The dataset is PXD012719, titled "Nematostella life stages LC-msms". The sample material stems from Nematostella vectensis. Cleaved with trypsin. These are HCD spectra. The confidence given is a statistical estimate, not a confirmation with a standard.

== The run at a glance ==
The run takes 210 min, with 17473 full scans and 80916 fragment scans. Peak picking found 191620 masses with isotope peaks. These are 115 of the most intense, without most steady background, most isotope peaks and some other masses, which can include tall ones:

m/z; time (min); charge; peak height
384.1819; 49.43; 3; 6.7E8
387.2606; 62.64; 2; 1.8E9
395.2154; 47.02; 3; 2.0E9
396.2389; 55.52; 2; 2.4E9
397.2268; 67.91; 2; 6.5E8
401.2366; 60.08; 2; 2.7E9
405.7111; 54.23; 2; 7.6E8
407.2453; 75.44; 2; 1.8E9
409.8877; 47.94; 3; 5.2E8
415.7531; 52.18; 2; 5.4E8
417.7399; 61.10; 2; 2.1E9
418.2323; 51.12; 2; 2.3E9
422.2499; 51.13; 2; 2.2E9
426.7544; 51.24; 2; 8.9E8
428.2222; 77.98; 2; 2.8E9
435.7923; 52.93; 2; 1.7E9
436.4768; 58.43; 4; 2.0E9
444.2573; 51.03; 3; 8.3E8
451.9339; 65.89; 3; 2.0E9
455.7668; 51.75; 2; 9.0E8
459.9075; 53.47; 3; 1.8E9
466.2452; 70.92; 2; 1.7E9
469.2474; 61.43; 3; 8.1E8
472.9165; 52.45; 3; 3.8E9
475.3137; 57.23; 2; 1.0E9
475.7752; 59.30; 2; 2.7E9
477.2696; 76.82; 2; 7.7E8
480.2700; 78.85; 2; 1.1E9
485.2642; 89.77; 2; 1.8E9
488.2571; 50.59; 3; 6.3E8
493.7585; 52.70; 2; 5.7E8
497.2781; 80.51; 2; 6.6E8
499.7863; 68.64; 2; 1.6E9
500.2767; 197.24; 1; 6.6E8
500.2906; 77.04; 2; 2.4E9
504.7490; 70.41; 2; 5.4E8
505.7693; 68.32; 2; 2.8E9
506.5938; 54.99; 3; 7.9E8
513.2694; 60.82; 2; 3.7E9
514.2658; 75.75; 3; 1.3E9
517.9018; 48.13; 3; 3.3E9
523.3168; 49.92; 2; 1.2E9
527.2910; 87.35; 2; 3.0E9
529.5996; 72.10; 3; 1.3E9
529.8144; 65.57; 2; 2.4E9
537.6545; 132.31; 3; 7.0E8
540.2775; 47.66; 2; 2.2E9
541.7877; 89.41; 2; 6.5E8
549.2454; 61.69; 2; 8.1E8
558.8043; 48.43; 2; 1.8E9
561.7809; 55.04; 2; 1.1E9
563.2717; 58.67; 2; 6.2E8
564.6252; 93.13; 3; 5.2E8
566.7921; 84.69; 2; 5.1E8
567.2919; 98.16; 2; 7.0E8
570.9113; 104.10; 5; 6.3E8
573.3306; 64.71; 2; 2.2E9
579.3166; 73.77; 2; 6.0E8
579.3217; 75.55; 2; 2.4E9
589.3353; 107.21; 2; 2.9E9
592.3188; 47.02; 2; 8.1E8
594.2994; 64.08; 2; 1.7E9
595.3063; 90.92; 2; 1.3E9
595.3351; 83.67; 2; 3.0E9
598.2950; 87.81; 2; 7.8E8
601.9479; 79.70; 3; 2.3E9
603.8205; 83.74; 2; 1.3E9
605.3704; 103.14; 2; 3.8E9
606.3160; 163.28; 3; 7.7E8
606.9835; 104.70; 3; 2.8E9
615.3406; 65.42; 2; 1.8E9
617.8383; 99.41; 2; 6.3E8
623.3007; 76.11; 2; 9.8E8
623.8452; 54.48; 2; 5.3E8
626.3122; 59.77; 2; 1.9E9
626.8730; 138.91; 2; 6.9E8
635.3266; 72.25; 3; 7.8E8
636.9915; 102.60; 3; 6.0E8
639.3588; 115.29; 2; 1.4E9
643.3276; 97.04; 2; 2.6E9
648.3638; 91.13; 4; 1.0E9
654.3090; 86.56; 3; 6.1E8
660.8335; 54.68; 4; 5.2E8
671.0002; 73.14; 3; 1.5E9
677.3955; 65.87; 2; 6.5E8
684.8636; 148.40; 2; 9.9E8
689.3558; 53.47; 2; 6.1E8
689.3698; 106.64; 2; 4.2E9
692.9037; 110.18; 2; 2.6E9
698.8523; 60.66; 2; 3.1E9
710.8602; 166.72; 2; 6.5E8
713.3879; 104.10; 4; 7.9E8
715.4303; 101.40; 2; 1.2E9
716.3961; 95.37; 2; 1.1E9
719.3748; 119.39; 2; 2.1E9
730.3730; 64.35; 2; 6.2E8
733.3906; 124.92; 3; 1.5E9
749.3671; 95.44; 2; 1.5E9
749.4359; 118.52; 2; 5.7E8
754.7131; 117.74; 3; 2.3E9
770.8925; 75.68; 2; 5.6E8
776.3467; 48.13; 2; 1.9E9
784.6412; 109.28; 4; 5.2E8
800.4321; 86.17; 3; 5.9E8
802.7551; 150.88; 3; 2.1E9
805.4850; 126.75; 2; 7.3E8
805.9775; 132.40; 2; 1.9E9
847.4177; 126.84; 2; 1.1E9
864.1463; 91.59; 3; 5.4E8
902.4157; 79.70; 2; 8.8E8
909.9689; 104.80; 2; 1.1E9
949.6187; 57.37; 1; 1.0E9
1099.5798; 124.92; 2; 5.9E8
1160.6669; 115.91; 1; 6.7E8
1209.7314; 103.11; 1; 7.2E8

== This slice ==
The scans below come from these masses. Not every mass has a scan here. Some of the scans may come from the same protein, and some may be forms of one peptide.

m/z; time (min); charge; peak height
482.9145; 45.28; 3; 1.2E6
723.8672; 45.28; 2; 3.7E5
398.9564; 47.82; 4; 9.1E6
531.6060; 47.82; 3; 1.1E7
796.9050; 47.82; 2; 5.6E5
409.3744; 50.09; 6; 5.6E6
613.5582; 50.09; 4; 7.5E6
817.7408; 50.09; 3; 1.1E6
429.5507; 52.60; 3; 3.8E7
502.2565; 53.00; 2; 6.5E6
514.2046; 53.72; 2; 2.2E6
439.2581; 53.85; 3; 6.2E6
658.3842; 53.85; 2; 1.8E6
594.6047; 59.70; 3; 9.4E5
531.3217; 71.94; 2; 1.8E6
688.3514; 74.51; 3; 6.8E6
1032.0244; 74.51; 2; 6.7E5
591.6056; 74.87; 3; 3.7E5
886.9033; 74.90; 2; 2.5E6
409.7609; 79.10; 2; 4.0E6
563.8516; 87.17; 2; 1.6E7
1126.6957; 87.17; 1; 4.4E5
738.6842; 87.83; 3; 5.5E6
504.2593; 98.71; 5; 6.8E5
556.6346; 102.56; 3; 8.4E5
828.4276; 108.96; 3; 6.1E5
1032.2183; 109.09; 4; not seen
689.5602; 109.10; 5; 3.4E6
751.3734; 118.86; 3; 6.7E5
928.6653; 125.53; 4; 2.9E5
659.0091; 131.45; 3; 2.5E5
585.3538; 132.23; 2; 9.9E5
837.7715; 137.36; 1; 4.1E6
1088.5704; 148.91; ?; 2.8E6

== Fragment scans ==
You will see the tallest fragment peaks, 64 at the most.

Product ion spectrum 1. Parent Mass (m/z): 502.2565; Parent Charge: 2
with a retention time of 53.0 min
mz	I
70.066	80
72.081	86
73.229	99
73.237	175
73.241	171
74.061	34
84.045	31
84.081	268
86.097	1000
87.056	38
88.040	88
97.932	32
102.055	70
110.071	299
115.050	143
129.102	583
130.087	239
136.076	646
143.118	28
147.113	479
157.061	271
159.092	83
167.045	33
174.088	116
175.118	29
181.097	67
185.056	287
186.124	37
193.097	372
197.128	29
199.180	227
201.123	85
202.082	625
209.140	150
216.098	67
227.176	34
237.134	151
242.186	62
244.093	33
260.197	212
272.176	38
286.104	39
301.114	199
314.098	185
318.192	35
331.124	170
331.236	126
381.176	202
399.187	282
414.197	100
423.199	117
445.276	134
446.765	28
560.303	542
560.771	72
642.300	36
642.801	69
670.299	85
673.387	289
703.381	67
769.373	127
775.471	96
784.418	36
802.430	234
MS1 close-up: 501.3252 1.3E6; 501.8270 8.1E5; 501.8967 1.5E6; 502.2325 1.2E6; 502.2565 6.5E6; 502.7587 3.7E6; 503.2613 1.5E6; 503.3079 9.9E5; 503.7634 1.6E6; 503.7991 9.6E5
Annotation: {"147.113": "y1 +K", "260.197": "y2 +L", "331.236": "y3 +A", "445.276": "y4 +N", "560.303": "y5 +D", "673.387": "y6 +I", "802.430": "y7 +E", "202.082": "b2 +SN", "331.124": "b3 +E", "129.102": "y1-18", "130.087": "y1-17", "242.186": "y2-18", "784.418": "y7-18", "185.056": "b2-17", "314.098": "b3-17", "174.088": "a2", "216.098": "int(NE-28)", "244.093": "int(NE)", "301.114": "int(DNA)", "414.197": "int(IDNA)", "84.045": "Imm-E-18", "84.081": "Imm-K-17", "86.097": "Imm-L/I", "87.056": "Imm-N", "88.040": "Imm-D", "102.055": "Imm-E"}
Peptide: SNEIDNALK (near certain)

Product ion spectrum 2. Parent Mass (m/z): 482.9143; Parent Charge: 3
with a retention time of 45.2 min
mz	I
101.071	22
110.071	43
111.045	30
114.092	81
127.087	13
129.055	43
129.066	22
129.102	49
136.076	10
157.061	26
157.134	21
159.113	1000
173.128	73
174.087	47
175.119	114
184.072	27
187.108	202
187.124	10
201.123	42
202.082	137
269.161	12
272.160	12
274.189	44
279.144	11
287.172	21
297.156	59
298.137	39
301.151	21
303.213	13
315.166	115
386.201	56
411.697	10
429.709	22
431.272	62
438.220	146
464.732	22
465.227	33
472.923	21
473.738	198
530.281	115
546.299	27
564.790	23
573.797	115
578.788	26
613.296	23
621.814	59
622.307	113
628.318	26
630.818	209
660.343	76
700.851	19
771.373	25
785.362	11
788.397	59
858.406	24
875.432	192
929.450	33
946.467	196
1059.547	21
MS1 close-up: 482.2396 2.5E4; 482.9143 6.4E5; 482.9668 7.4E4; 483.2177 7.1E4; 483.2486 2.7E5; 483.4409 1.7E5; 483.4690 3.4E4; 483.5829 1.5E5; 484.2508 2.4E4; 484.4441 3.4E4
Annotation: {"175.119": "y1 +R", "303.213": "y2 +K", "431.272": "y3 +Q", "546.299": "y4 +D", "660.343": "y5 +N", "788.397": "y6 +Q", "875.432": "y7 +S", "438.220": "y7(2+)", "946.467": "y8 +A", "473.738": "y8(2+)", "1059.547": "y9 +L", "530.281": "y9(2+)", "573.797": "y10(2+) +S", "630.818": "y11(2+) +N", "187.108": "b2 +SV", "301.151": "b3 +N", "771.373": "y6-17", "858.406": "y7-17", "429.709": "y7-17(2+)", "929.450": "y8-17", "464.732": "y8-18(2+)", "465.227": "y8-17(2+)", "564.790": "y10-18(2+)", "621.814": "y11-18(2+)", "622.307": "y11-17(2+)", "159.113": "a2", "173.128": "int(SL-28)", "174.087": "int(NS-28)", "184.072": "int(NS-18)", "201.123": "int(SL)", "202.082": "int(NS)", "272.160": "int(SLA)", "297.156": "int(NSL-18)", "315.166": "int(NSL)", "386.201": "int(NSLA)", "101.071": "Imm-Q"}
Peptide: SVNSLASQNDQKR (near certain)

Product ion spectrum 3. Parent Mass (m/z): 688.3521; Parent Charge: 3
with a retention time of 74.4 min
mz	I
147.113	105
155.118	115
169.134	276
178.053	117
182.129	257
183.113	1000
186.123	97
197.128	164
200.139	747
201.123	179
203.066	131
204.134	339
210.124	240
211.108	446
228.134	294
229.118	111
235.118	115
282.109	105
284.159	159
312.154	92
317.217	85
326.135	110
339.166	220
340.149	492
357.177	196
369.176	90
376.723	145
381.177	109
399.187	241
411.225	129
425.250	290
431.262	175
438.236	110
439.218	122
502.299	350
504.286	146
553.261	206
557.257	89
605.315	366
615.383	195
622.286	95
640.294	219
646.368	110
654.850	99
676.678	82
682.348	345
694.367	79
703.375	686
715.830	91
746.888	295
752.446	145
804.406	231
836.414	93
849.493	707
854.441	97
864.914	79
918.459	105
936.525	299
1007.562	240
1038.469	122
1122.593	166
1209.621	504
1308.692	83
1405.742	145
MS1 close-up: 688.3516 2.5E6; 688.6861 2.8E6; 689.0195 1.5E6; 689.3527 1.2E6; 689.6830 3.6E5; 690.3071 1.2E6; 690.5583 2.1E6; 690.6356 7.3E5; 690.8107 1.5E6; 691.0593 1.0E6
Annotation: {"147.113": "y1 +K", "204.134": "y2 +G", "317.217": "y3 +I", "431.262": "y4 +N", "502.299": "y5 +A", "615.383": "y6 +I", "752.446": "y7 +H", "376.723": "y7(2+)", "849.493": "y8 +P", "425.250": "y8(2+)", "936.525": "y9 +S", "1007.562": "y10 +A", "504.286": "y10(2+)", "1122.593": "y11 +D", "1209.621": "y12 +S", "605.315": "y12(2+)", "1308.692": "y13 +V", "654.850": "y13(2+)", "1405.742": "y14 +P", "703.375": "y14(2+)", "746.888": "y15(2+) +S", "804.406": "y16(2+) +D", "918.459": "y18(2+) +EV", "228.134": "b2 +QV", "357.177": "b3 +E", "186.123": "y2-18", "694.367": "y14-18(2+)", "210.124": "b2-18", "211.108": "b2-17", "339.166": "b3-18", "340.149": "b3-17", "438.236": "b4-18", "439.218": "b4-17", "553.261": "b5-18", "640.294": "b6-18", "836.414": "b8-18", "1038.469": "b10-18", "715.830": "b14-18(2+)", "864.914": "b17-18(2+)", "200.139": "a2", "682.348": "parent-18(3+)", "169.134": "int(PV-28)", "197.128": "int(PV)", "201.123": "int(VE-28)", "203.066": "int(DS)", "229.118": "int(VE)", "235.118": "int(PH)", "284.159": "int(SPV)", "399.187": "int(VDSP)", "557.257": "int(PVSDAS)", "646.368": "int(PHIANI)"}
Peptide: QVEVDSPVSDASPHIANIGK (near certain)

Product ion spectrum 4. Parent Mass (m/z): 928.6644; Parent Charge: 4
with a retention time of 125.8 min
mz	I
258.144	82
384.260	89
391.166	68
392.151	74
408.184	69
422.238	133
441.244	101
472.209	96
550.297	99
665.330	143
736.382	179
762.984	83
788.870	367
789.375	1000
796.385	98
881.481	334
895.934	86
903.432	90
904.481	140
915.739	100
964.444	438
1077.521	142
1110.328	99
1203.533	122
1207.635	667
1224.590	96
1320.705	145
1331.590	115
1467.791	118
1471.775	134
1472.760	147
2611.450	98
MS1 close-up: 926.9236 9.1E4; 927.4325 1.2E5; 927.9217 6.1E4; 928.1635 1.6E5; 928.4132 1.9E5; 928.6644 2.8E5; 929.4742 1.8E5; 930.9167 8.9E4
Annotation: -
Peptide: not identified

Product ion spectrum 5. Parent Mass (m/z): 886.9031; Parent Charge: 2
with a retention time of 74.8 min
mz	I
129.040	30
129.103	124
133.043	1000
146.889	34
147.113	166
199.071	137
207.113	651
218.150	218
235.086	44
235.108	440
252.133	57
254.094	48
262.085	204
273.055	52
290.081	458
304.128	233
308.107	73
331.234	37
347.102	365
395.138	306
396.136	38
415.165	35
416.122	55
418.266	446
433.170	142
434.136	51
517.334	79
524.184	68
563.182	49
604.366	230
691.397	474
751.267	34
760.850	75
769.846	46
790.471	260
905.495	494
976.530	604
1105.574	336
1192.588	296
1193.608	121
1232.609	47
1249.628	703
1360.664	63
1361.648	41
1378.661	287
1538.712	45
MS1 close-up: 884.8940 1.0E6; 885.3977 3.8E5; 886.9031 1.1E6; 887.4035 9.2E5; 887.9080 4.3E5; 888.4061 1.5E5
Annotation: {"147.113": "y1 +K", "218.150": "y2 +A", "331.234": "y3 +L", "418.266": "y4 +S", "517.334": "y5 +V", "604.366": "y6 +S", "691.397": "y7 +S", "790.471": "y8 +V", "905.495": "y9 +D", "976.530": "y10 +A", "1105.574": "y11 +E", "1249.628": "y13 +GS", "1378.661": "y14 +E", "1538.712": "y15 +C(cam)", "769.846": "y15(2+)", "235.108": "b2 +SF", "395.138": "b3 +C(cam)", "524.184": "b4 +E", "129.103": "y1-18", "1232.609": "y13-17", "1360.664": "y14-18", "1361.648": "y14-17", "760.850": "y15-18(2+)", "207.113": "a2", "262.085": "int(C(cam)E-28)", "290.081": "int(C(cam)E)", "308.107": "int(FC(cam))", "347.102": "int(C(cam)EG)", "434.136": "int(C(cam)EGS)", "133.043": "Imm-C(cam)"}
Peptide: SFC(cam)EGSEADVSSVSLAK (near certain)

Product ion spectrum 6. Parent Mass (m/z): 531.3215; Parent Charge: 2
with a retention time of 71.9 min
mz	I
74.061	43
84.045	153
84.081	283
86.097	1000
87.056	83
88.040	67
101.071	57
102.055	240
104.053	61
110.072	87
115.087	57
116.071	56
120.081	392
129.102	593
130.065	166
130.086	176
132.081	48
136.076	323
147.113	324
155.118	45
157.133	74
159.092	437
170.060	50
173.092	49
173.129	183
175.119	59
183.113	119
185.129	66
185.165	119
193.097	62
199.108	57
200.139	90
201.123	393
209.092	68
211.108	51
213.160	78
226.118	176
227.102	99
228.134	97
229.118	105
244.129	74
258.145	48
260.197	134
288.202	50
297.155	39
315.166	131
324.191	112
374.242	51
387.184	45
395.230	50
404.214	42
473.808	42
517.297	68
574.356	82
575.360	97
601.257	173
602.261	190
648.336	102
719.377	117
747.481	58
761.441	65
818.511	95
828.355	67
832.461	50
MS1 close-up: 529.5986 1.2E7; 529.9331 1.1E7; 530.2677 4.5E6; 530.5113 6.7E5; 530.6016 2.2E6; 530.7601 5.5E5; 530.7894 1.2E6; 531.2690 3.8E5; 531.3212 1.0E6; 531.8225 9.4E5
Annotation: {"147.113": "y1 +K", "260.197": "y2 +L", "747.481": "y6", "374.242": "y6(2+)", "818.511": "y7 +A", "473.808": "y8(2+) +K", "244.129": "b2 +DK", "315.166": "b3 +A", "129.102": "y1-18", "130.086": "y1-17", "226.118": "b2-18", "227.102": "b2-17", "297.155": "b3-18", "88.040": "a1", "84.045": "Imm-Q-17", "84.081": "Imm-K-17", "86.097": "Imm-L/I", "101.071": "Imm-Q", "120.081": "Imm-F"}
Peptide: DKAFQLVLK (very likely)

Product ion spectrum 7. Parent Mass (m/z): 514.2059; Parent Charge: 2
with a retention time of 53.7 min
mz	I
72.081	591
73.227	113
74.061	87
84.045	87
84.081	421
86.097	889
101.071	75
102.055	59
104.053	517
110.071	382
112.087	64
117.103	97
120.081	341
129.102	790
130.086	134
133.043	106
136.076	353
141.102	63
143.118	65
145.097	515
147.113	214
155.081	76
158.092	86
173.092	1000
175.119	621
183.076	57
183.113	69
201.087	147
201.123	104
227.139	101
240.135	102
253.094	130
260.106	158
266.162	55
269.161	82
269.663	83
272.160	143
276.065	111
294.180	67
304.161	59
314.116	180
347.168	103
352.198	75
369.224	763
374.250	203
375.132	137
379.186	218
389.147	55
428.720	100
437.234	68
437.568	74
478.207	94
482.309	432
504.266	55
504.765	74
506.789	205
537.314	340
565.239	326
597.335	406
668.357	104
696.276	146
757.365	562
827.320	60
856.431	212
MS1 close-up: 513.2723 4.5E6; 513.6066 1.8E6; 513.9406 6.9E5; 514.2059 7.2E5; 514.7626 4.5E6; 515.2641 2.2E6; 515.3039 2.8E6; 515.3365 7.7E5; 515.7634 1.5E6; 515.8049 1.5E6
Annotation: {"175.119": "y1 +R", "347.168": "y3 +GD", "478.207": "y4 +M", "565.239": "y5 +S", "696.276": "y6 +M", "827.320": "y7 +M", "201.087": "b2 +EA", "158.092": "y1-17", "183.076": "b2-18", "314.116": "b3-18", "102.055": "a1", "173.092": "a2", "84.045": "Imm-E-18", "104.053": "Imm-M", "112.087": "Imm-R-17"}
Peptide: EAMMSMGDR (near certain)
Likely also present: TAVC(cam)DIPPR (2+), giving b3 272.160, y3 369.224, y4 482.309, y5 597.335, y6 757.365, y7 856.431

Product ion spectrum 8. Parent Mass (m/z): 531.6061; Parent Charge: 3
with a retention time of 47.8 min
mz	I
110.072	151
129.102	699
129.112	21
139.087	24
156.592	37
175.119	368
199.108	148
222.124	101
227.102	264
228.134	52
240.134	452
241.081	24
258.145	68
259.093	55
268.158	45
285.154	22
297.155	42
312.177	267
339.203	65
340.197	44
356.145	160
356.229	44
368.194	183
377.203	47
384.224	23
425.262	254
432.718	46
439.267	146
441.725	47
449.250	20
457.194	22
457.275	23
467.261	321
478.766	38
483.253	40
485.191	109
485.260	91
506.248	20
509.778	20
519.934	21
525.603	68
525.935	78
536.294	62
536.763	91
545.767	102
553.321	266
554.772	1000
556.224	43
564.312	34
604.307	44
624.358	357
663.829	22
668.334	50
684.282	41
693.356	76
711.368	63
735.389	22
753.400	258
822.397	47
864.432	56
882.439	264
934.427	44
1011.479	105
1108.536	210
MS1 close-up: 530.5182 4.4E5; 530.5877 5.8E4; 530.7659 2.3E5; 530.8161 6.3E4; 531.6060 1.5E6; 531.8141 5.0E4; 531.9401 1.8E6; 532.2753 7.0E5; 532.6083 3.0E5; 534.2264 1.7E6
Annotation: {"175.119": "y1 +R", "312.177": "y2 +H", "156.592": "y2(2+)", "425.262": "y3 +I", "553.321": "y4 +Q", "624.358": "y5 +A", "753.400": "y6 +E", "377.203": "y6(2+)", "882.439": "y7 +E", "441.725": "y7(2+)", "1011.479": "y8 +E", "506.248": "y8(2+)", "1108.536": "y9 +P", "554.772": "y9(2+)", "604.307": "y10(2+) +V", "668.334": "y12(2+) +GA", "258.145": "b2 +EK", "711.368": "b7", "536.294": "y4-17", "735.389": "y6-18", "864.432": "y7-18", "432.718": "y7-18(2+)", "545.767": "y9-18(2+)", "240.134": "b2-18", "297.155": "b3-18", "368.194": "b4-18", "467.261": "b5-18", "564.312": "b6-18", "693.356": "b7-18", "822.397": "b8-18", "525.603": "parent-18(3+)", "525.935": "parent-17(3+)", "199.108": "int(PE-28)", "227.102": "int(PE)", "228.134": "int(GAV)", "241.081": "int(EE-18)", "259.093": "int(EE)", "356.145": "int(PEE)", "356.229": "int(KGAV)", "485.191": "int(PEEE)", "556.224": "int(PEEEA)", "684.282": "int(PEEEAQ)", "110.072": "Imm-H", "129.112": "Imm-R"}
Peptide: EKGAVPEEEAQIHR (near certain)

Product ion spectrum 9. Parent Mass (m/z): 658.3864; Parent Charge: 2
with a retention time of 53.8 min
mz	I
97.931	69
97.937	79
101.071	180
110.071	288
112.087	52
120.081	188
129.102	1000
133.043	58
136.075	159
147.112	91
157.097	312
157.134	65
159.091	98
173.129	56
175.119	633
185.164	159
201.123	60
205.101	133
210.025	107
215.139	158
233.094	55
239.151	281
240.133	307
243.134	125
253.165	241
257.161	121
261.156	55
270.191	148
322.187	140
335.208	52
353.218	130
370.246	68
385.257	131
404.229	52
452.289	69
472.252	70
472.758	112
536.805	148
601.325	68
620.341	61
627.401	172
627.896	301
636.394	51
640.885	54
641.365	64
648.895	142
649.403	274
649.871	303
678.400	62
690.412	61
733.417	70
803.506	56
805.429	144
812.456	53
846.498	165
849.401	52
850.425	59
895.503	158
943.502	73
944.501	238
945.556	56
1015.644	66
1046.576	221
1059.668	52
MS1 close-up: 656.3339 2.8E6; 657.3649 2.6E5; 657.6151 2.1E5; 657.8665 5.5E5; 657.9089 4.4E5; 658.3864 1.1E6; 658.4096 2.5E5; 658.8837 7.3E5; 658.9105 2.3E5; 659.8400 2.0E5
Annotation: {"175.119": "y1 +R", "805.429": "y7", "1046.576": "y9 +QI", "270.191": "b2 +LR", "895.503": "b8", "257.161": "y2-17", "404.229": "y3-17", "253.165": "b2-17", "649.871": "parent-17(2+)", "101.071": "Imm-Q", "112.087": "Imm-R-17", "120.081": "Imm-F"}
Peptide: LRQINNGVFVR (very likely)

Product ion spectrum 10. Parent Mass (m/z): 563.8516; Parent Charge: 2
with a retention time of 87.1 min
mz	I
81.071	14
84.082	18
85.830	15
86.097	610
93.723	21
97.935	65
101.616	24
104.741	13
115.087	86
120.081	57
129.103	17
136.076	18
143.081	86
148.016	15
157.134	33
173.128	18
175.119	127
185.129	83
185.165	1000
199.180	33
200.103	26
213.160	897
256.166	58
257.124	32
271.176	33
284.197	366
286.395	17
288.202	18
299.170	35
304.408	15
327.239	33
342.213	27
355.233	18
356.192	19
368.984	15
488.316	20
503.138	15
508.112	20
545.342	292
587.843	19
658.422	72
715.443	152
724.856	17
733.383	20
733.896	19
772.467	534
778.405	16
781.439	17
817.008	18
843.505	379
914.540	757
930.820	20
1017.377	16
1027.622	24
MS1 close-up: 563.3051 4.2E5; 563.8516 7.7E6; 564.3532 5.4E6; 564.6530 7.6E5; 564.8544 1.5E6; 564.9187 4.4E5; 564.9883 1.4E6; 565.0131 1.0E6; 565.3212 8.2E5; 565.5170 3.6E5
Annotation: {"175.119": "y1 +R", "288.202": "y2 +I", "488.316": "y4 +SI", "545.342": "y5 +G", "658.422": "y6 +L", "715.443": "y7 +G", "772.467": "y8 +G", "843.505": "y9 +A", "914.540": "y10 +A", "1027.622": "y11 +L", "213.160": "b2 +VL", "284.197": "b3 +A", "355.233": "b4 +A", "271.176": "y2-17", "185.165": "a2", "327.239": "a4", "115.087": "int(AA-28)", "143.081": "int(AA)", "157.134": "int(LA-28)", "185.129": "int(LA)", "200.103": "int(AAG)", "256.166": "int(LAA)", "257.124": "int(AAGG)", "299.170": "int(AGGL)", "86.097": "Imm-L/I"}
Peptide: VLAAGGLGSIIR (near certain)

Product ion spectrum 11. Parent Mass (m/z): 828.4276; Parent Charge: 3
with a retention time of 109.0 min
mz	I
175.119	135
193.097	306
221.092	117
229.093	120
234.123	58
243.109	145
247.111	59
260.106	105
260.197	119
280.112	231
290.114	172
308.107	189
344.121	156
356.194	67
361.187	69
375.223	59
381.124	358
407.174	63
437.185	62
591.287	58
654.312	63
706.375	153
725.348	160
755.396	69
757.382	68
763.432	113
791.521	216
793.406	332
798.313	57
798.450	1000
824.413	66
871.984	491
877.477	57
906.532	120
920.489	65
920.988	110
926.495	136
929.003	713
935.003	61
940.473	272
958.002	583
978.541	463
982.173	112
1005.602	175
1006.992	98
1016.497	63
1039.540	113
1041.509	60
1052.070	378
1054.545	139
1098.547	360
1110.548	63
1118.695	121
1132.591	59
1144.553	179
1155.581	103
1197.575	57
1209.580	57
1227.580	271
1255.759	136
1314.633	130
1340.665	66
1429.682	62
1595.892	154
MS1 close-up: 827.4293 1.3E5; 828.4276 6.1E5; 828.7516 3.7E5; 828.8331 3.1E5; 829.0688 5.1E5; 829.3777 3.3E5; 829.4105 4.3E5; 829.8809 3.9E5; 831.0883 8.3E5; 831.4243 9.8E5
Annotation: {"175.119": "y1 +R", "791.521": "y6", "1005.602": "y8 +VD", "1118.695": "y9 +I", "1255.759": "y10 +H", "1595.892": "y13 +PNE", "798.450": "y13(2+)", "871.984": "y14(2+) +F", "929.003": "y15(2+) +N", "978.541": "y16(2+) +V", "1052.070": "y17(2+) +F", "221.092": "b2 +GY", "381.124": "b3 +C(cam)", "920.489": "y15-17(2+)", "193.097": "a2", "280.112": "int(C(cam)F-28)", "308.107": "int(C(cam)F)", "361.187": "int(FVN)", "407.174": "int(C(cam)FV)", "591.287": "int(PNEHI)", "920.988": "y15-17(2+) M+1"}
Peptide: GYC(cam)FVNFPNEHIVDKLYLVR (very likely)

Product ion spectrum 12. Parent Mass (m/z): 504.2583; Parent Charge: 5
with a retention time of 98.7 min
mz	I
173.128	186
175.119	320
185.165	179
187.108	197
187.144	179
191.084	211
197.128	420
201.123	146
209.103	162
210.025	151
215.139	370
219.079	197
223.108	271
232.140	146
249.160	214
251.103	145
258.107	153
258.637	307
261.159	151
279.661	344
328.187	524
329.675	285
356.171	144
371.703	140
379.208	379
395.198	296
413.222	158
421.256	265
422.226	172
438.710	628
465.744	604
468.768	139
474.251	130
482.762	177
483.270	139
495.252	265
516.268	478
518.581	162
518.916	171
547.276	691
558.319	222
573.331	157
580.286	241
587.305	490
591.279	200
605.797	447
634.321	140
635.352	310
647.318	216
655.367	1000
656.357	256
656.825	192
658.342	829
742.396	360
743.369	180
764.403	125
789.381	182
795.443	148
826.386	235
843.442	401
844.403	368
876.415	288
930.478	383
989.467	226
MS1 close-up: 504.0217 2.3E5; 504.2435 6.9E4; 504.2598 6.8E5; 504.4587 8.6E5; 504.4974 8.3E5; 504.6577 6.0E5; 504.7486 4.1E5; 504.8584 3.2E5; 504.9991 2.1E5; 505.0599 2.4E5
Annotation: {"175.119": "y1 +R", "421.256": "y3 +FV", "558.319": "y4 +H", "279.661": "y4(2+)", "655.367": "y5 +P", "328.187": "y5(2+)", "742.396": "y6 +S", "371.703": "y6(2+)", "843.442": "y7 +T", "422.226": "y7(2+)", "930.478": "y8 +S", "465.744": "y8(2+)", "547.276": "y9(2+) +Y", "518.581": "y13(3+)", "395.198": "b3 +HKE", "764.403": "b6 +QLQ", "482.762": "b8(2+) +SL", "605.797": "b10(2+) +MD", "413.222": "y7-18(2+)", "474.251": "b8-17(2+)", "647.318": "b11-18(2+)", "518.916": "y13(3+) M+1"}
Peptide: HKEQLQSLMDTLYSTSPHFVR (near certain)

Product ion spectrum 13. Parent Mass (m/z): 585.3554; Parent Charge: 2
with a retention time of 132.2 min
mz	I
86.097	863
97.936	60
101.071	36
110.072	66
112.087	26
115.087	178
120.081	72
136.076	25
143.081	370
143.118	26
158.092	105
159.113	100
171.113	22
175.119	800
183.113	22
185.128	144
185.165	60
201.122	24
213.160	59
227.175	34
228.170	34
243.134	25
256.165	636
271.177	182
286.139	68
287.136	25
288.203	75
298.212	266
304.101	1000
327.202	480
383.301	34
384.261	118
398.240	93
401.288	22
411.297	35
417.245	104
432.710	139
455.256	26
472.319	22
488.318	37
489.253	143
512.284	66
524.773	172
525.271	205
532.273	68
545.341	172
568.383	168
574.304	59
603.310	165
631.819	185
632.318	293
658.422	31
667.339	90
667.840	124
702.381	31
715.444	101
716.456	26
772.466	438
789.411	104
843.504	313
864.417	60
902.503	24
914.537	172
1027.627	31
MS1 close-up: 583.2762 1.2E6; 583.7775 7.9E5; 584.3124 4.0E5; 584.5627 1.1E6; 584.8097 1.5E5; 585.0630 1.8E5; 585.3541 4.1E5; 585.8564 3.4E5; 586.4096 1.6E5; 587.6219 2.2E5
Against scan 10, this peptide measures about 43.01 Da heavier. Shared peaks include that scan's y4, y5, y6, y7, y8, y9, y10 and y11. Moved by the same mass: that scan's b2 to 256.165, b3 to 327.202, b4 to 398.240.
Annotation: {"175.119": "y1 +R", "288.203": "y2 +I", "401.288": "y3 +I", "488.318": "y4 +S", "545.341": "y5 +G", "658.422": "y6 +L", "715.444": "y7 +G", "772.466": "y8 +G", "843.504": "y9 +A", "914.537": "y10 +A", "1027.627": "y11 +L", "143.081": "b1 +(carb)-V", "256.165": "b2 +L", "327.202": "b3 +A", "398.240": "b4 +A", "455.256": "b5 +G", "512.284": "b6 +G", "158.092": "y1-17", "271.177": "y2-17", "384.261": "y3-17", "115.087": "a1", "228.170": "a2", "143.118": "int(GL-28)", "171.113": "int(GL)", "183.113": "int(SI-18)", "185.128": "int(LA)", "201.122": "int(SI)", "227.175": "int(II)", "86.097": "Imm-L/I", "112.087": "Imm-R-17"}
Peptide: (carb)-VLAAGGLGSIIR (very likely)

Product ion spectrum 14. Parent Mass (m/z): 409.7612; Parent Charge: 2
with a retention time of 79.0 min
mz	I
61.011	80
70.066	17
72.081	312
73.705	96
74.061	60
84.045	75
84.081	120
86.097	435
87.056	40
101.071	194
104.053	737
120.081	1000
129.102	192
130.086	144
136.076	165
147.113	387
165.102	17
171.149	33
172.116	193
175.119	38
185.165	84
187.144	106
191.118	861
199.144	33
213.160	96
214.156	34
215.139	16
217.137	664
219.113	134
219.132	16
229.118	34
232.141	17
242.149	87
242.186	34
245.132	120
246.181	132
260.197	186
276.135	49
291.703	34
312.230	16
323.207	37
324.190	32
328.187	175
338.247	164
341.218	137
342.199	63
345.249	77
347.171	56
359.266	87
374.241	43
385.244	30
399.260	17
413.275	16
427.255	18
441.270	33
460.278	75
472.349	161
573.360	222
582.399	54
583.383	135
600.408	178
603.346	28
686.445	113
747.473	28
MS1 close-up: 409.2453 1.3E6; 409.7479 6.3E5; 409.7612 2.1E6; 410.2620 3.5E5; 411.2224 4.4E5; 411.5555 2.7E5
Relative to scan 6, this peptide measures about 243.12 Da lighter. Shared peaks include that scan's y1, y2, y6 and y6(2+).
Annotation: {"147.113": "y1 +K", "260.197": "y2 +L", "359.266": "y3 +V", "472.349": "y4 +L", "600.408": "y5 +Q", "747.473": "y6 +F", "374.241": "y6(2+)", "219.113": "b2 +AF", "347.171": "b3 +Q", "129.102": "y1-18", "130.086": "y1-17", "242.186": "y2-18", "583.383": "y5-17", "191.118": "a2", "185.165": "int(LV-28)", "213.160": "int(LV)", "214.156": "int(QL-28)", "242.149": "int(QL)", "276.135": "int(FQ)", "341.218": "int(QLV)", "72.081": "Imm-V", "84.045": "Imm-Q-17", "84.081": "Imm-K-17", "86.097": "Imm-L/I", "101.071": "Imm-Q", "120.081": "Imm-F"}
Peptide: AFQLVLK (near certain)
Likely also present: MLLDVVK (2+), giving b2 245.132, y2 246.181, y3 345.249, y4 460.278, y5 573.360, y6 686.445

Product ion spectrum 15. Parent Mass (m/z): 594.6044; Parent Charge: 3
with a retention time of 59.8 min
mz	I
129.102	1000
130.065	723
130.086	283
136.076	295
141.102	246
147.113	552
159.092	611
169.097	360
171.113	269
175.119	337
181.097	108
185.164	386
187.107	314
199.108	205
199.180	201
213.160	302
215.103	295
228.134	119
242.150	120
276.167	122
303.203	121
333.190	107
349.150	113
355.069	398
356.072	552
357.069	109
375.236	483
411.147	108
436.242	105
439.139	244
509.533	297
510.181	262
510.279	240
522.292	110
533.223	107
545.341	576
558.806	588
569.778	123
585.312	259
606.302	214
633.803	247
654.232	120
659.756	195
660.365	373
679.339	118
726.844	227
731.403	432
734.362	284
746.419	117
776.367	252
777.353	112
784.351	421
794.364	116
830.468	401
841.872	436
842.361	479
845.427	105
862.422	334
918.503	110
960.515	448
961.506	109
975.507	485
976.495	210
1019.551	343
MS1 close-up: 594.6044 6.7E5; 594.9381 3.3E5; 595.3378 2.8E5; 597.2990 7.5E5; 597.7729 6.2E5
Annotation: {"147.113": "y1 +K", "436.242": "y4 +STT", "679.339": "y6 +GW", "794.364": "y7 +D", "633.803": "y11(2+)", "726.844": "y12(2+) +W", "784.351": "y13(2+) +D", "841.872": "y14(2+) +D", "215.103": "b2 +VD", "129.102": "y1-18", "130.086": "y1-17", "776.367": "y7-18", "777.353": "y7-17", "842.361": "b7-18", "187.107": "a2", "159.092": "Imm-W"}
Peptide: VDDWESKQDGWSTTK (near certain)

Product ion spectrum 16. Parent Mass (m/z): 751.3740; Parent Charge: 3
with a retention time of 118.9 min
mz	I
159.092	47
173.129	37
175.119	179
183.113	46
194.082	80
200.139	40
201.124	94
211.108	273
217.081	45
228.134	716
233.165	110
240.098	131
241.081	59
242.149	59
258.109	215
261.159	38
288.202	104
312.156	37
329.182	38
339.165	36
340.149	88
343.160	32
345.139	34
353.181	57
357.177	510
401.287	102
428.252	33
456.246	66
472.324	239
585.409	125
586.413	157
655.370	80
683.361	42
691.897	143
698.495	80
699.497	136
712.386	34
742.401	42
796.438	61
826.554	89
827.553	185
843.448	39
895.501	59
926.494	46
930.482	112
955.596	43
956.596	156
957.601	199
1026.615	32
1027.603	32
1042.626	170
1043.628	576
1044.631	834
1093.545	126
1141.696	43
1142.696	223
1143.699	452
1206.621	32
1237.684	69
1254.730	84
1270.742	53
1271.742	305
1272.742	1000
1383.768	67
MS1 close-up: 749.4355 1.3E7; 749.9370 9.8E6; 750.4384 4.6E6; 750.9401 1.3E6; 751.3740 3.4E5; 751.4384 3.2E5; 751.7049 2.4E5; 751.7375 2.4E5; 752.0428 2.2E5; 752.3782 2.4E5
Against scan 12, the neutral mass is about 265.15 Da lighter. The peaks in common include that scan's y1, y5, y6, y7 and y8.
Annotation: {"175.119": "y1 +R", "655.370": "y5", "742.401": "y6 +S", "843.448": "y7 +T", "930.482": "y8 +S", "1093.545": "y9 +Y", "1206.621": "y10 +L", "258.109": "b2 +EQ", "240.098": "b2-18", "241.081": "b2-17", "353.181": "b3-18"}
Peptide: EQLQSLMDTLYSTSPHFVR (very likely)

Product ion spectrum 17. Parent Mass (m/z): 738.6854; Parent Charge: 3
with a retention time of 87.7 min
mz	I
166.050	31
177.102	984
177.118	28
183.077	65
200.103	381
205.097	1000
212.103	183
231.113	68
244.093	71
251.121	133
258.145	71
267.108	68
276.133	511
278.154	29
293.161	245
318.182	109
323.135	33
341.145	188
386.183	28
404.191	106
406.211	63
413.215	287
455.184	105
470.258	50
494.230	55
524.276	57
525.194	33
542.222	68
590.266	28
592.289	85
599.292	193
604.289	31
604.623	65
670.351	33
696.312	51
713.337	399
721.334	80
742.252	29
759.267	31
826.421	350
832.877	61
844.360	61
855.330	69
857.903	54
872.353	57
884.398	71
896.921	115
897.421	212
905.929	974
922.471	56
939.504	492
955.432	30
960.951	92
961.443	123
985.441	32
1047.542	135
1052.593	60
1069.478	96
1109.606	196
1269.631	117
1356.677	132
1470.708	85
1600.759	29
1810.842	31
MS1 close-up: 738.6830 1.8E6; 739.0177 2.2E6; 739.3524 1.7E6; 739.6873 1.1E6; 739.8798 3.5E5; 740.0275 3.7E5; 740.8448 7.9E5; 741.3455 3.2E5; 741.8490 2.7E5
Annotation: {"413.215": "y3 +HEK", "599.292": "y4 +W", "713.337": "y5 +N", "826.421": "y6 +L", "939.504": "y7 +L", "470.258": "y7(2+)", "1052.593": "y8 +I", "1109.606": "y9 +G", "1269.631": "y10 +C(cam)", "1356.677": "y11 +S", "1470.708": "y12 +N", "1810.842": "y15 +PNE", "905.929": "y15(2+)", "205.097": "b2 +GF", "276.133": "b3 +A", "404.191": "b4 +Q", "258.145": "y2-18", "696.312": "y5-17", "922.471": "y7-17", "896.921": "y15-18(2+)", "897.421": "y15-17(2+)", "386.183": "b4-18", "960.951": "b17-18(2+)", "961.443": "b17-17(2+)", "177.102": "a2", "200.103": "int(AQ)", "212.103": "int(PN)", "244.093": "int(NE)", "267.108": "int(HE)", "323.135": "int(PNE-18)", "341.145": "int(PNE)", "542.222": "int(PNENS)"}
Peptide: GFAQPNENSC(cam)GILLNWHEK (near certain)
Likely also present: MFQNAYEWC(cam)VK (2+), giving y3 406.211, y4 592.289, y5 721.334, y6 884.398, y7 955.432, y8 1069.478

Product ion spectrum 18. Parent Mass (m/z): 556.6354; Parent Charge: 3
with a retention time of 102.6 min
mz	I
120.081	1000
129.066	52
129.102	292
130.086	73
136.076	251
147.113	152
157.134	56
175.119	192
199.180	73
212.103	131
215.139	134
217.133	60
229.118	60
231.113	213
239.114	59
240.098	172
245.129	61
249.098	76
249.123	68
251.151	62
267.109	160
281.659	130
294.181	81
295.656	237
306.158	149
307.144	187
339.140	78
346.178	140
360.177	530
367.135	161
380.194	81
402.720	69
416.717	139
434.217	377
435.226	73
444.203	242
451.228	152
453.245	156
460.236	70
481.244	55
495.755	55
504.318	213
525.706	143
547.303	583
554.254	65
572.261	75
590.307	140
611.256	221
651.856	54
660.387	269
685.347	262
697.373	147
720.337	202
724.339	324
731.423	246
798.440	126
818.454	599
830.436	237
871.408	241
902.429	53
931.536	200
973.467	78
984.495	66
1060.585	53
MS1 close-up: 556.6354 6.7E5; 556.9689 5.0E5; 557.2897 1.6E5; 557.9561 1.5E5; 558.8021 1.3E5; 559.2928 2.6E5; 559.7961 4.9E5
Annotation: {"175.119": "y1 +R", "306.158": "y2 +M", "434.217": "y3 +Q", "547.303": "y4 +L", "660.387": "y5 +L", "731.423": "y6 +A", "818.454": "y7 +S", "931.536": "y8 +I", "1060.585": "y9 +E", "239.114": "b2-18", "240.098": "b2-17", "453.245": "b4-18", "590.307": "b5-18", "295.656": "b5-18(2+)", "720.337": "b6-17", "360.177": "b6-18(2+)", "416.717": "b7-18(2+)", "460.236": "b8-18(2+)", "495.755": "b9-18(2+)", "215.139": "int(LT)", "249.098": "int(HE-18)", "267.109": "int(HE)", "380.194": "int(HEI)", "481.244": "int(LTHE)"}
Peptide: QQLTHEISALLQMR (near certain)

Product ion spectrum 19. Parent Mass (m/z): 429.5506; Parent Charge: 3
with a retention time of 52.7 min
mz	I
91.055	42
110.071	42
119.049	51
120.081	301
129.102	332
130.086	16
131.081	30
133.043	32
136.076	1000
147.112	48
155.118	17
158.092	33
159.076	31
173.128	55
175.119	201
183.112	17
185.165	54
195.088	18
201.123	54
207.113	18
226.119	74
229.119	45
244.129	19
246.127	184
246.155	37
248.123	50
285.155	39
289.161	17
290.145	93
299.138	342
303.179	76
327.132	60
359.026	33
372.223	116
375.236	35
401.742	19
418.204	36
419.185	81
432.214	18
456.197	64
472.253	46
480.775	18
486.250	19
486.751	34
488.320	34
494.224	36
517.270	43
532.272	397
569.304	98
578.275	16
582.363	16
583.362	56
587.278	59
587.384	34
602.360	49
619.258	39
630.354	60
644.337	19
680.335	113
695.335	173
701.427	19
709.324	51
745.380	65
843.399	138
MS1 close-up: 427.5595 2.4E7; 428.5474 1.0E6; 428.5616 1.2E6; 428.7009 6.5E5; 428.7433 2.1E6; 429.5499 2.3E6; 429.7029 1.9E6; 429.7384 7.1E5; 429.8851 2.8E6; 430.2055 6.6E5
Annotation: {"175.119": "y1 +R", "246.155": "y2 +A", "472.253": "y4 +PE", "569.304": "y5 +P", "285.155": "y5(2+)", "195.088": "b2 +HG", "456.197": "b4 +NF", "619.258": "b5 +Y", "158.092": "y1-17", "110.071": "Imm-H", "120.081": "Imm-F", "136.076": "Imm-Y"}
Peptide: HGNFYVPPEAR (very likely)

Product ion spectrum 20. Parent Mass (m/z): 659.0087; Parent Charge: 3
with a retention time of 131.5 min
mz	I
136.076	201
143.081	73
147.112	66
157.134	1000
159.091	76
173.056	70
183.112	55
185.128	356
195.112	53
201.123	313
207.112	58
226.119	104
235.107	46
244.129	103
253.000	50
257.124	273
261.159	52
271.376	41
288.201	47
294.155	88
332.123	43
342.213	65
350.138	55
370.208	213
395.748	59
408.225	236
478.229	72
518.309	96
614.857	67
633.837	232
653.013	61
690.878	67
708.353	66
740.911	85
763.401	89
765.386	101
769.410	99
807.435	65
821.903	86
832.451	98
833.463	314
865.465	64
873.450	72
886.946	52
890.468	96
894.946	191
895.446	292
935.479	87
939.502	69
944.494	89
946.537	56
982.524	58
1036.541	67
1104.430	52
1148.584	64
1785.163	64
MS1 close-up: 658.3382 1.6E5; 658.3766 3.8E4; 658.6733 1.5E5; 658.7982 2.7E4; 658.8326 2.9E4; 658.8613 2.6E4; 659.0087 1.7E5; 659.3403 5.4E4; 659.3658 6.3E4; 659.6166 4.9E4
Annotation: -
Peptide: unassigned

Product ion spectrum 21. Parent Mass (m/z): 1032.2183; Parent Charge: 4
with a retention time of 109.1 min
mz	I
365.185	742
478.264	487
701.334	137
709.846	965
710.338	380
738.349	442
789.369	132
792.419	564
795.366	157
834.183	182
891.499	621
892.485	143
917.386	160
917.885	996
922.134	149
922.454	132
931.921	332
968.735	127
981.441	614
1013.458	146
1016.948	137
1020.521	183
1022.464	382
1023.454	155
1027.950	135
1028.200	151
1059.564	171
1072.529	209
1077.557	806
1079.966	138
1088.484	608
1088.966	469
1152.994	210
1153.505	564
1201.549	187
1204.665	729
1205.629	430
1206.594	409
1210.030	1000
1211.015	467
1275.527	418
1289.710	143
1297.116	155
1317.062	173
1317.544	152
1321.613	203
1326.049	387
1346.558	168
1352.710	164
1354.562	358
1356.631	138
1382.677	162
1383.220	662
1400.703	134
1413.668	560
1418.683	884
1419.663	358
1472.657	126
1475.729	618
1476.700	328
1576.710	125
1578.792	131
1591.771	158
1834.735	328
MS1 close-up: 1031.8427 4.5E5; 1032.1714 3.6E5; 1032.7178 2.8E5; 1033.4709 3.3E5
Annotation: {"365.185": "y3 +MSK", "478.264": "y4 +L", "792.419": "y7 +NSL", "891.499": "y8 +V", "1020.521": "y9 +E", "1077.557": "y10 +G", "1206.594": "y11 +E", "1321.613": "y12 +D", "1418.683": "y13 +P", "709.846": "y13(2+)", "1475.729": "y14 +G", "738.349": "y14(2+)", "1576.710": "y15 +T", "795.366": "b13(2+)", "917.386": "b15(2+) +DE", "981.441": "b16(2+) +Q", "1088.484": "b18(2+) +VD", "1152.994": "b19(2+) +E", "1210.030": "b21(2+) +GG", "1275.527": "b22(2+) +M", "1326.049": "b23(2+) +T", "1354.562": "b24(2+) +G", "1059.564": "y10-18", "701.334": "y13-17(2+)", "1153.505": "b10-18", "1022.464": "b17-17(2+)", "1079.966": "b18-17(2+)", "1317.062": "b23-18(2+)", "1317.544": "b23-17(2+)", "1027.950": "parent-17(4+)", "1028.200": "parent-17(4+) M+1"}
Peptide: KVDIDELDENRFDDEQVDEGGMTGPDEGEVNSLLMSK (very likely)

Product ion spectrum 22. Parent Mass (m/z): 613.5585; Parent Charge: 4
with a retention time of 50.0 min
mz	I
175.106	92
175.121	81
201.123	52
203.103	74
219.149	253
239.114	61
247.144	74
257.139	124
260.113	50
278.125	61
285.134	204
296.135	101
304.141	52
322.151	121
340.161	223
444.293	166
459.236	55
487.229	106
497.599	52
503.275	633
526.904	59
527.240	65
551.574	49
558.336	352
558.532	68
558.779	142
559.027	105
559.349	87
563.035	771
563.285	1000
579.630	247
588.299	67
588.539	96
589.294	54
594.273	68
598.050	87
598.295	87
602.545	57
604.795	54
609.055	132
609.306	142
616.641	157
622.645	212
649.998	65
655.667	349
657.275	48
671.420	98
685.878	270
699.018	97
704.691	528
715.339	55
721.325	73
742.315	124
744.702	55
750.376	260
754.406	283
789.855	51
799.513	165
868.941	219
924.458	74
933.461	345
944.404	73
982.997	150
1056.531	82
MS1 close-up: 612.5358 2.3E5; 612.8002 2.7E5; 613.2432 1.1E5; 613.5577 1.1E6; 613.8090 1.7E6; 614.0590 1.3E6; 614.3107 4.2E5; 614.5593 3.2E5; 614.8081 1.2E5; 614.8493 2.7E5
Annotation: {"175.121": "y1 +R", "444.293": "y4 +GLV", "558.336": "y5 +N", "671.420": "y6 +I", "799.513": "y7 +K", "685.878": "y12(2+)", "754.406": "y13(2+) +H", "503.275": "y13(3+)", "868.941": "y16(2+) +GGD", "579.630": "y16(3+)", "933.461": "y17(2+) +E", "622.645": "y17(3+)", "982.997": "y18(2+) +V", "655.667": "y18(3+)", "1056.531": "y19(2+) +F", "704.691": "y19(3+)", "750.376": "y20(3+) +H", "563.035": "y20(4+)", "588.299": "y21(4+) +T", "203.103": "b2 +TT", "340.161": "b3 +H", "487.229": "b4 +F", "715.339": "b6 +VE", "944.404": "b9 +GGD", "551.574": "b15(3+)", "594.273": "b16(3+) +K", "924.458": "y17-18(2+)", "322.151": "b3-18", "175.106": "a2", "459.236": "a4", "609.055": "parent-18(4+)", "609.306": "parent-17(4+)", "219.149": "int(FV-28)", "239.114": "int(TH)", "247.144": "int(FV)", "257.139": "int(HF-28)", "285.134": "int(HF)", "563.285": "y20(4+) M+1"}
Peptide: TTHFVEGGDHGNREDKINGLVR (near certain)

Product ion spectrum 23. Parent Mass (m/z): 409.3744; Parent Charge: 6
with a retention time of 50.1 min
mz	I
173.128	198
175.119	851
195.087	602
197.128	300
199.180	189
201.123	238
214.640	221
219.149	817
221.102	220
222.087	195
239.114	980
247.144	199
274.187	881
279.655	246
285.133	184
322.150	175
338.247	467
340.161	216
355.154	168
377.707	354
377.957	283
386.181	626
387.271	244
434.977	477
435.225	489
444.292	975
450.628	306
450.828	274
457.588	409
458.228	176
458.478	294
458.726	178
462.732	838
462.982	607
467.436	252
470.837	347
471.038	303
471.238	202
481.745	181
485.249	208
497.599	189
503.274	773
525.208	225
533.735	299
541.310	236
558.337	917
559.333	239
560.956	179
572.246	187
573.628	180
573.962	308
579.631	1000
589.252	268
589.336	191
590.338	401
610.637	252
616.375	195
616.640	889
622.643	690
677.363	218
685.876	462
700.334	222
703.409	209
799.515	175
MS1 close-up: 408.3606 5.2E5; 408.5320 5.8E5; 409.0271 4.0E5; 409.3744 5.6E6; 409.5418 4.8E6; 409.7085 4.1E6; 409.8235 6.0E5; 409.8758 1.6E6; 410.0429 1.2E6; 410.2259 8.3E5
The same neutral mass as scan 22, at another charge and at about the same time. Recurring here: that scan's y1, y4, y5, y7, y12(2+), y13(3+), y16(3+) and y17(3+).
Annotation: {"175.119": "y1 +R", "274.187": "y2 +V", "387.271": "y3 +L", "444.292": "y4 +G", "558.337": "y5 +N", "799.515": "y7 +KI", "685.876": "y12(2+)", "457.588": "y12(3+)", "503.274": "y13(3+) +H", "579.631": "y16(3+) +GGD", "622.643": "y17(3+) +E", "340.161": "b3 +TTH", "541.310": "y5-17", "677.363": "y12-17(2+)", "322.150": "b3-18", "386.181": "int(THF)", "485.249": "int(THFV)"}
Peptide: TTHFVEGGDHGNREDKINGLVR (near certain)

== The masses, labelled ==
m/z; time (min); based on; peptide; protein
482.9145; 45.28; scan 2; SVNSLASQNDQKR; capZ beta
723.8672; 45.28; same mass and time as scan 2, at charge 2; SVNSLASQNDQKR; capZ beta
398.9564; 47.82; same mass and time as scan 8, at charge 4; EKGAVPEEEAQIHR; Small ribosomal subunit protein uS10 (A7SES9)
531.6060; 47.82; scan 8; EKGAVPEEEAQIHR; Small ribosomal subunit protein uS10 (A7SES9)
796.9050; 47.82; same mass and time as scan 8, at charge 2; EKGAVPEEEAQIHR; Small ribosomal subunit protein uS10 (A7SES9)
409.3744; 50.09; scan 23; TTHFVEGGDHGNREDKINGLVR; Large ribosomal subunit protein uL30 (A7SHY5)
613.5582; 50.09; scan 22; TTHFVEGGDHGNREDKINGLVR; Large ribosomal subunit protein uL30 (A7SHY5)
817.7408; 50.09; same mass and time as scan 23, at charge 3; TTHFVEGGDHGNREDKINGLVR; Large ribosomal subunit protein uL30 (A7SHY5)
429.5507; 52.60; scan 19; HGNFYVPPEAR; Large ribosomal subunit protein uL30 (A7SHY5)
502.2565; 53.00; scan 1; SNEIDNALK; Actin-related protein 2/3 complex subunit 5 (A7RWB9)
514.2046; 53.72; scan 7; EAMMSMGDR; EF-hand domain-containing protein (A7RUY1)
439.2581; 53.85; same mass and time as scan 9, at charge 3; LRQINNGVFVR; Large ribosomal subunit protein uL30 (A7SHY5)
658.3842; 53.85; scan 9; LRQINNGVFVR; Large ribosomal subunit protein uL30 (A7SHY5)
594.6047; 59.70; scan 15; VDDWESKQDGWSTTK; Nicotinamide-nucleotide adenylyltransferase (A7RIM0)
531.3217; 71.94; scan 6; DKAFQLVLK; Actin-related protein 2/3 complex subunit 5 (A7RWB9)
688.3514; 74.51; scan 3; QVEVDSPVSDASPHIANIGK; capZ beta
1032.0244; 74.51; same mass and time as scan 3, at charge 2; QVEVDSPVSDASPHIANIGK; capZ beta
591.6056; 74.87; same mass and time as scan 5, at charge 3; SFC(cam)EGSEADVSSVSLAK; RRM domain-containing protein (A7SIE8)
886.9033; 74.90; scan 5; SFC(cam)EGSEADVSSVSLAK; RRM domain-containing protein (A7SIE8)
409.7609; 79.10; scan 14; AFQLVLK; Actin-related protein 2/3 complex subunit 5 (A7RWB9)
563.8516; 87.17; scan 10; VLAAGGLGSIIR; Actin-related protein 2/3 complex subunit 5 (A7RWB9)
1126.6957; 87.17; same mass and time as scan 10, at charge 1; VLAAGGLGSIIR; Actin-related protein 2/3 complex subunit 5 (A7RWB9)
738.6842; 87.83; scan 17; GFAQPNENSC(cam)GILLNWHEK; Actin-related protein 2/3 complex subunit 5 (A7RWB9)
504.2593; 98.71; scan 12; HKEQLQSLMDTLYSTSPHFVR; Myosin motor domain-containing protein (A7RUF9)
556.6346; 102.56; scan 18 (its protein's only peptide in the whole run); QQLTHEISALLQMR; legumain (A7STU6) (rests on one peptide)
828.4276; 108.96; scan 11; GYC(cam)FVNFPNEHIVDKLYLVR; RRM domain-containing protein (A7SIE8)
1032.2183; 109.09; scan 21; KVDIDELDENRFDDEQVDEGGMTGPDEGEVNSLLMSK; Actin-related protein 2/3 complex subunit 5 (A7RWB9)
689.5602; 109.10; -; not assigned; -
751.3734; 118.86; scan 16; EQLQSLMDTLYSTSPHFVR; Myosin motor domain-containing protein (A7RUF9)
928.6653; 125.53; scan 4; not assigned; -
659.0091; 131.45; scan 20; not assigned; -
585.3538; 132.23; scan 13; (carb)-VLAAGGLGSIIR; Actin-related protein 2/3 complex subunit 5 (A7RWB9)
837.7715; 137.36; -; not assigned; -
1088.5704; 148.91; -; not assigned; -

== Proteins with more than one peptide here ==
- Scans 1, 6, 10, 13, 14, 17 and 21: 6 peptides of Actin-related protein 2/3 complex subunit 5 (NEMVEDRAFT_v1g182709, A7RWB9). These scans cover residues 12-48, 72-80, 87-95 and 112-142 of its 150 residues.
- Scans 2 and 3: 2 peptides of F-actin-capping protein subunit beta (capZ beta, I2G9C9). These scans cover residues 196-215 and 245-257 of its 271 residues.
- Scans 5 and 11: 2 peptides of RRM domain-containing protein (NEMVEDRAFT_v1g54798, A7SIE8). These scans cover residues 33-49 and 151-170 of its 184 residues.
- Scans 9, 19, 22 and 23: 3 peptides of Large ribosomal subunit protein uL30 (NEMVEDRAFT_v1g245394, A7SHY5). These scans cover residues 75-85, 111-121 and 221-242 of its 245 residues.
- Scans 12 and 16: 2 peptides of Myosin motor domain-containing protein (NEMVEDRAFT_v1g4553, A7RUF9). These scans cover residues 120-140 of its 168 residues.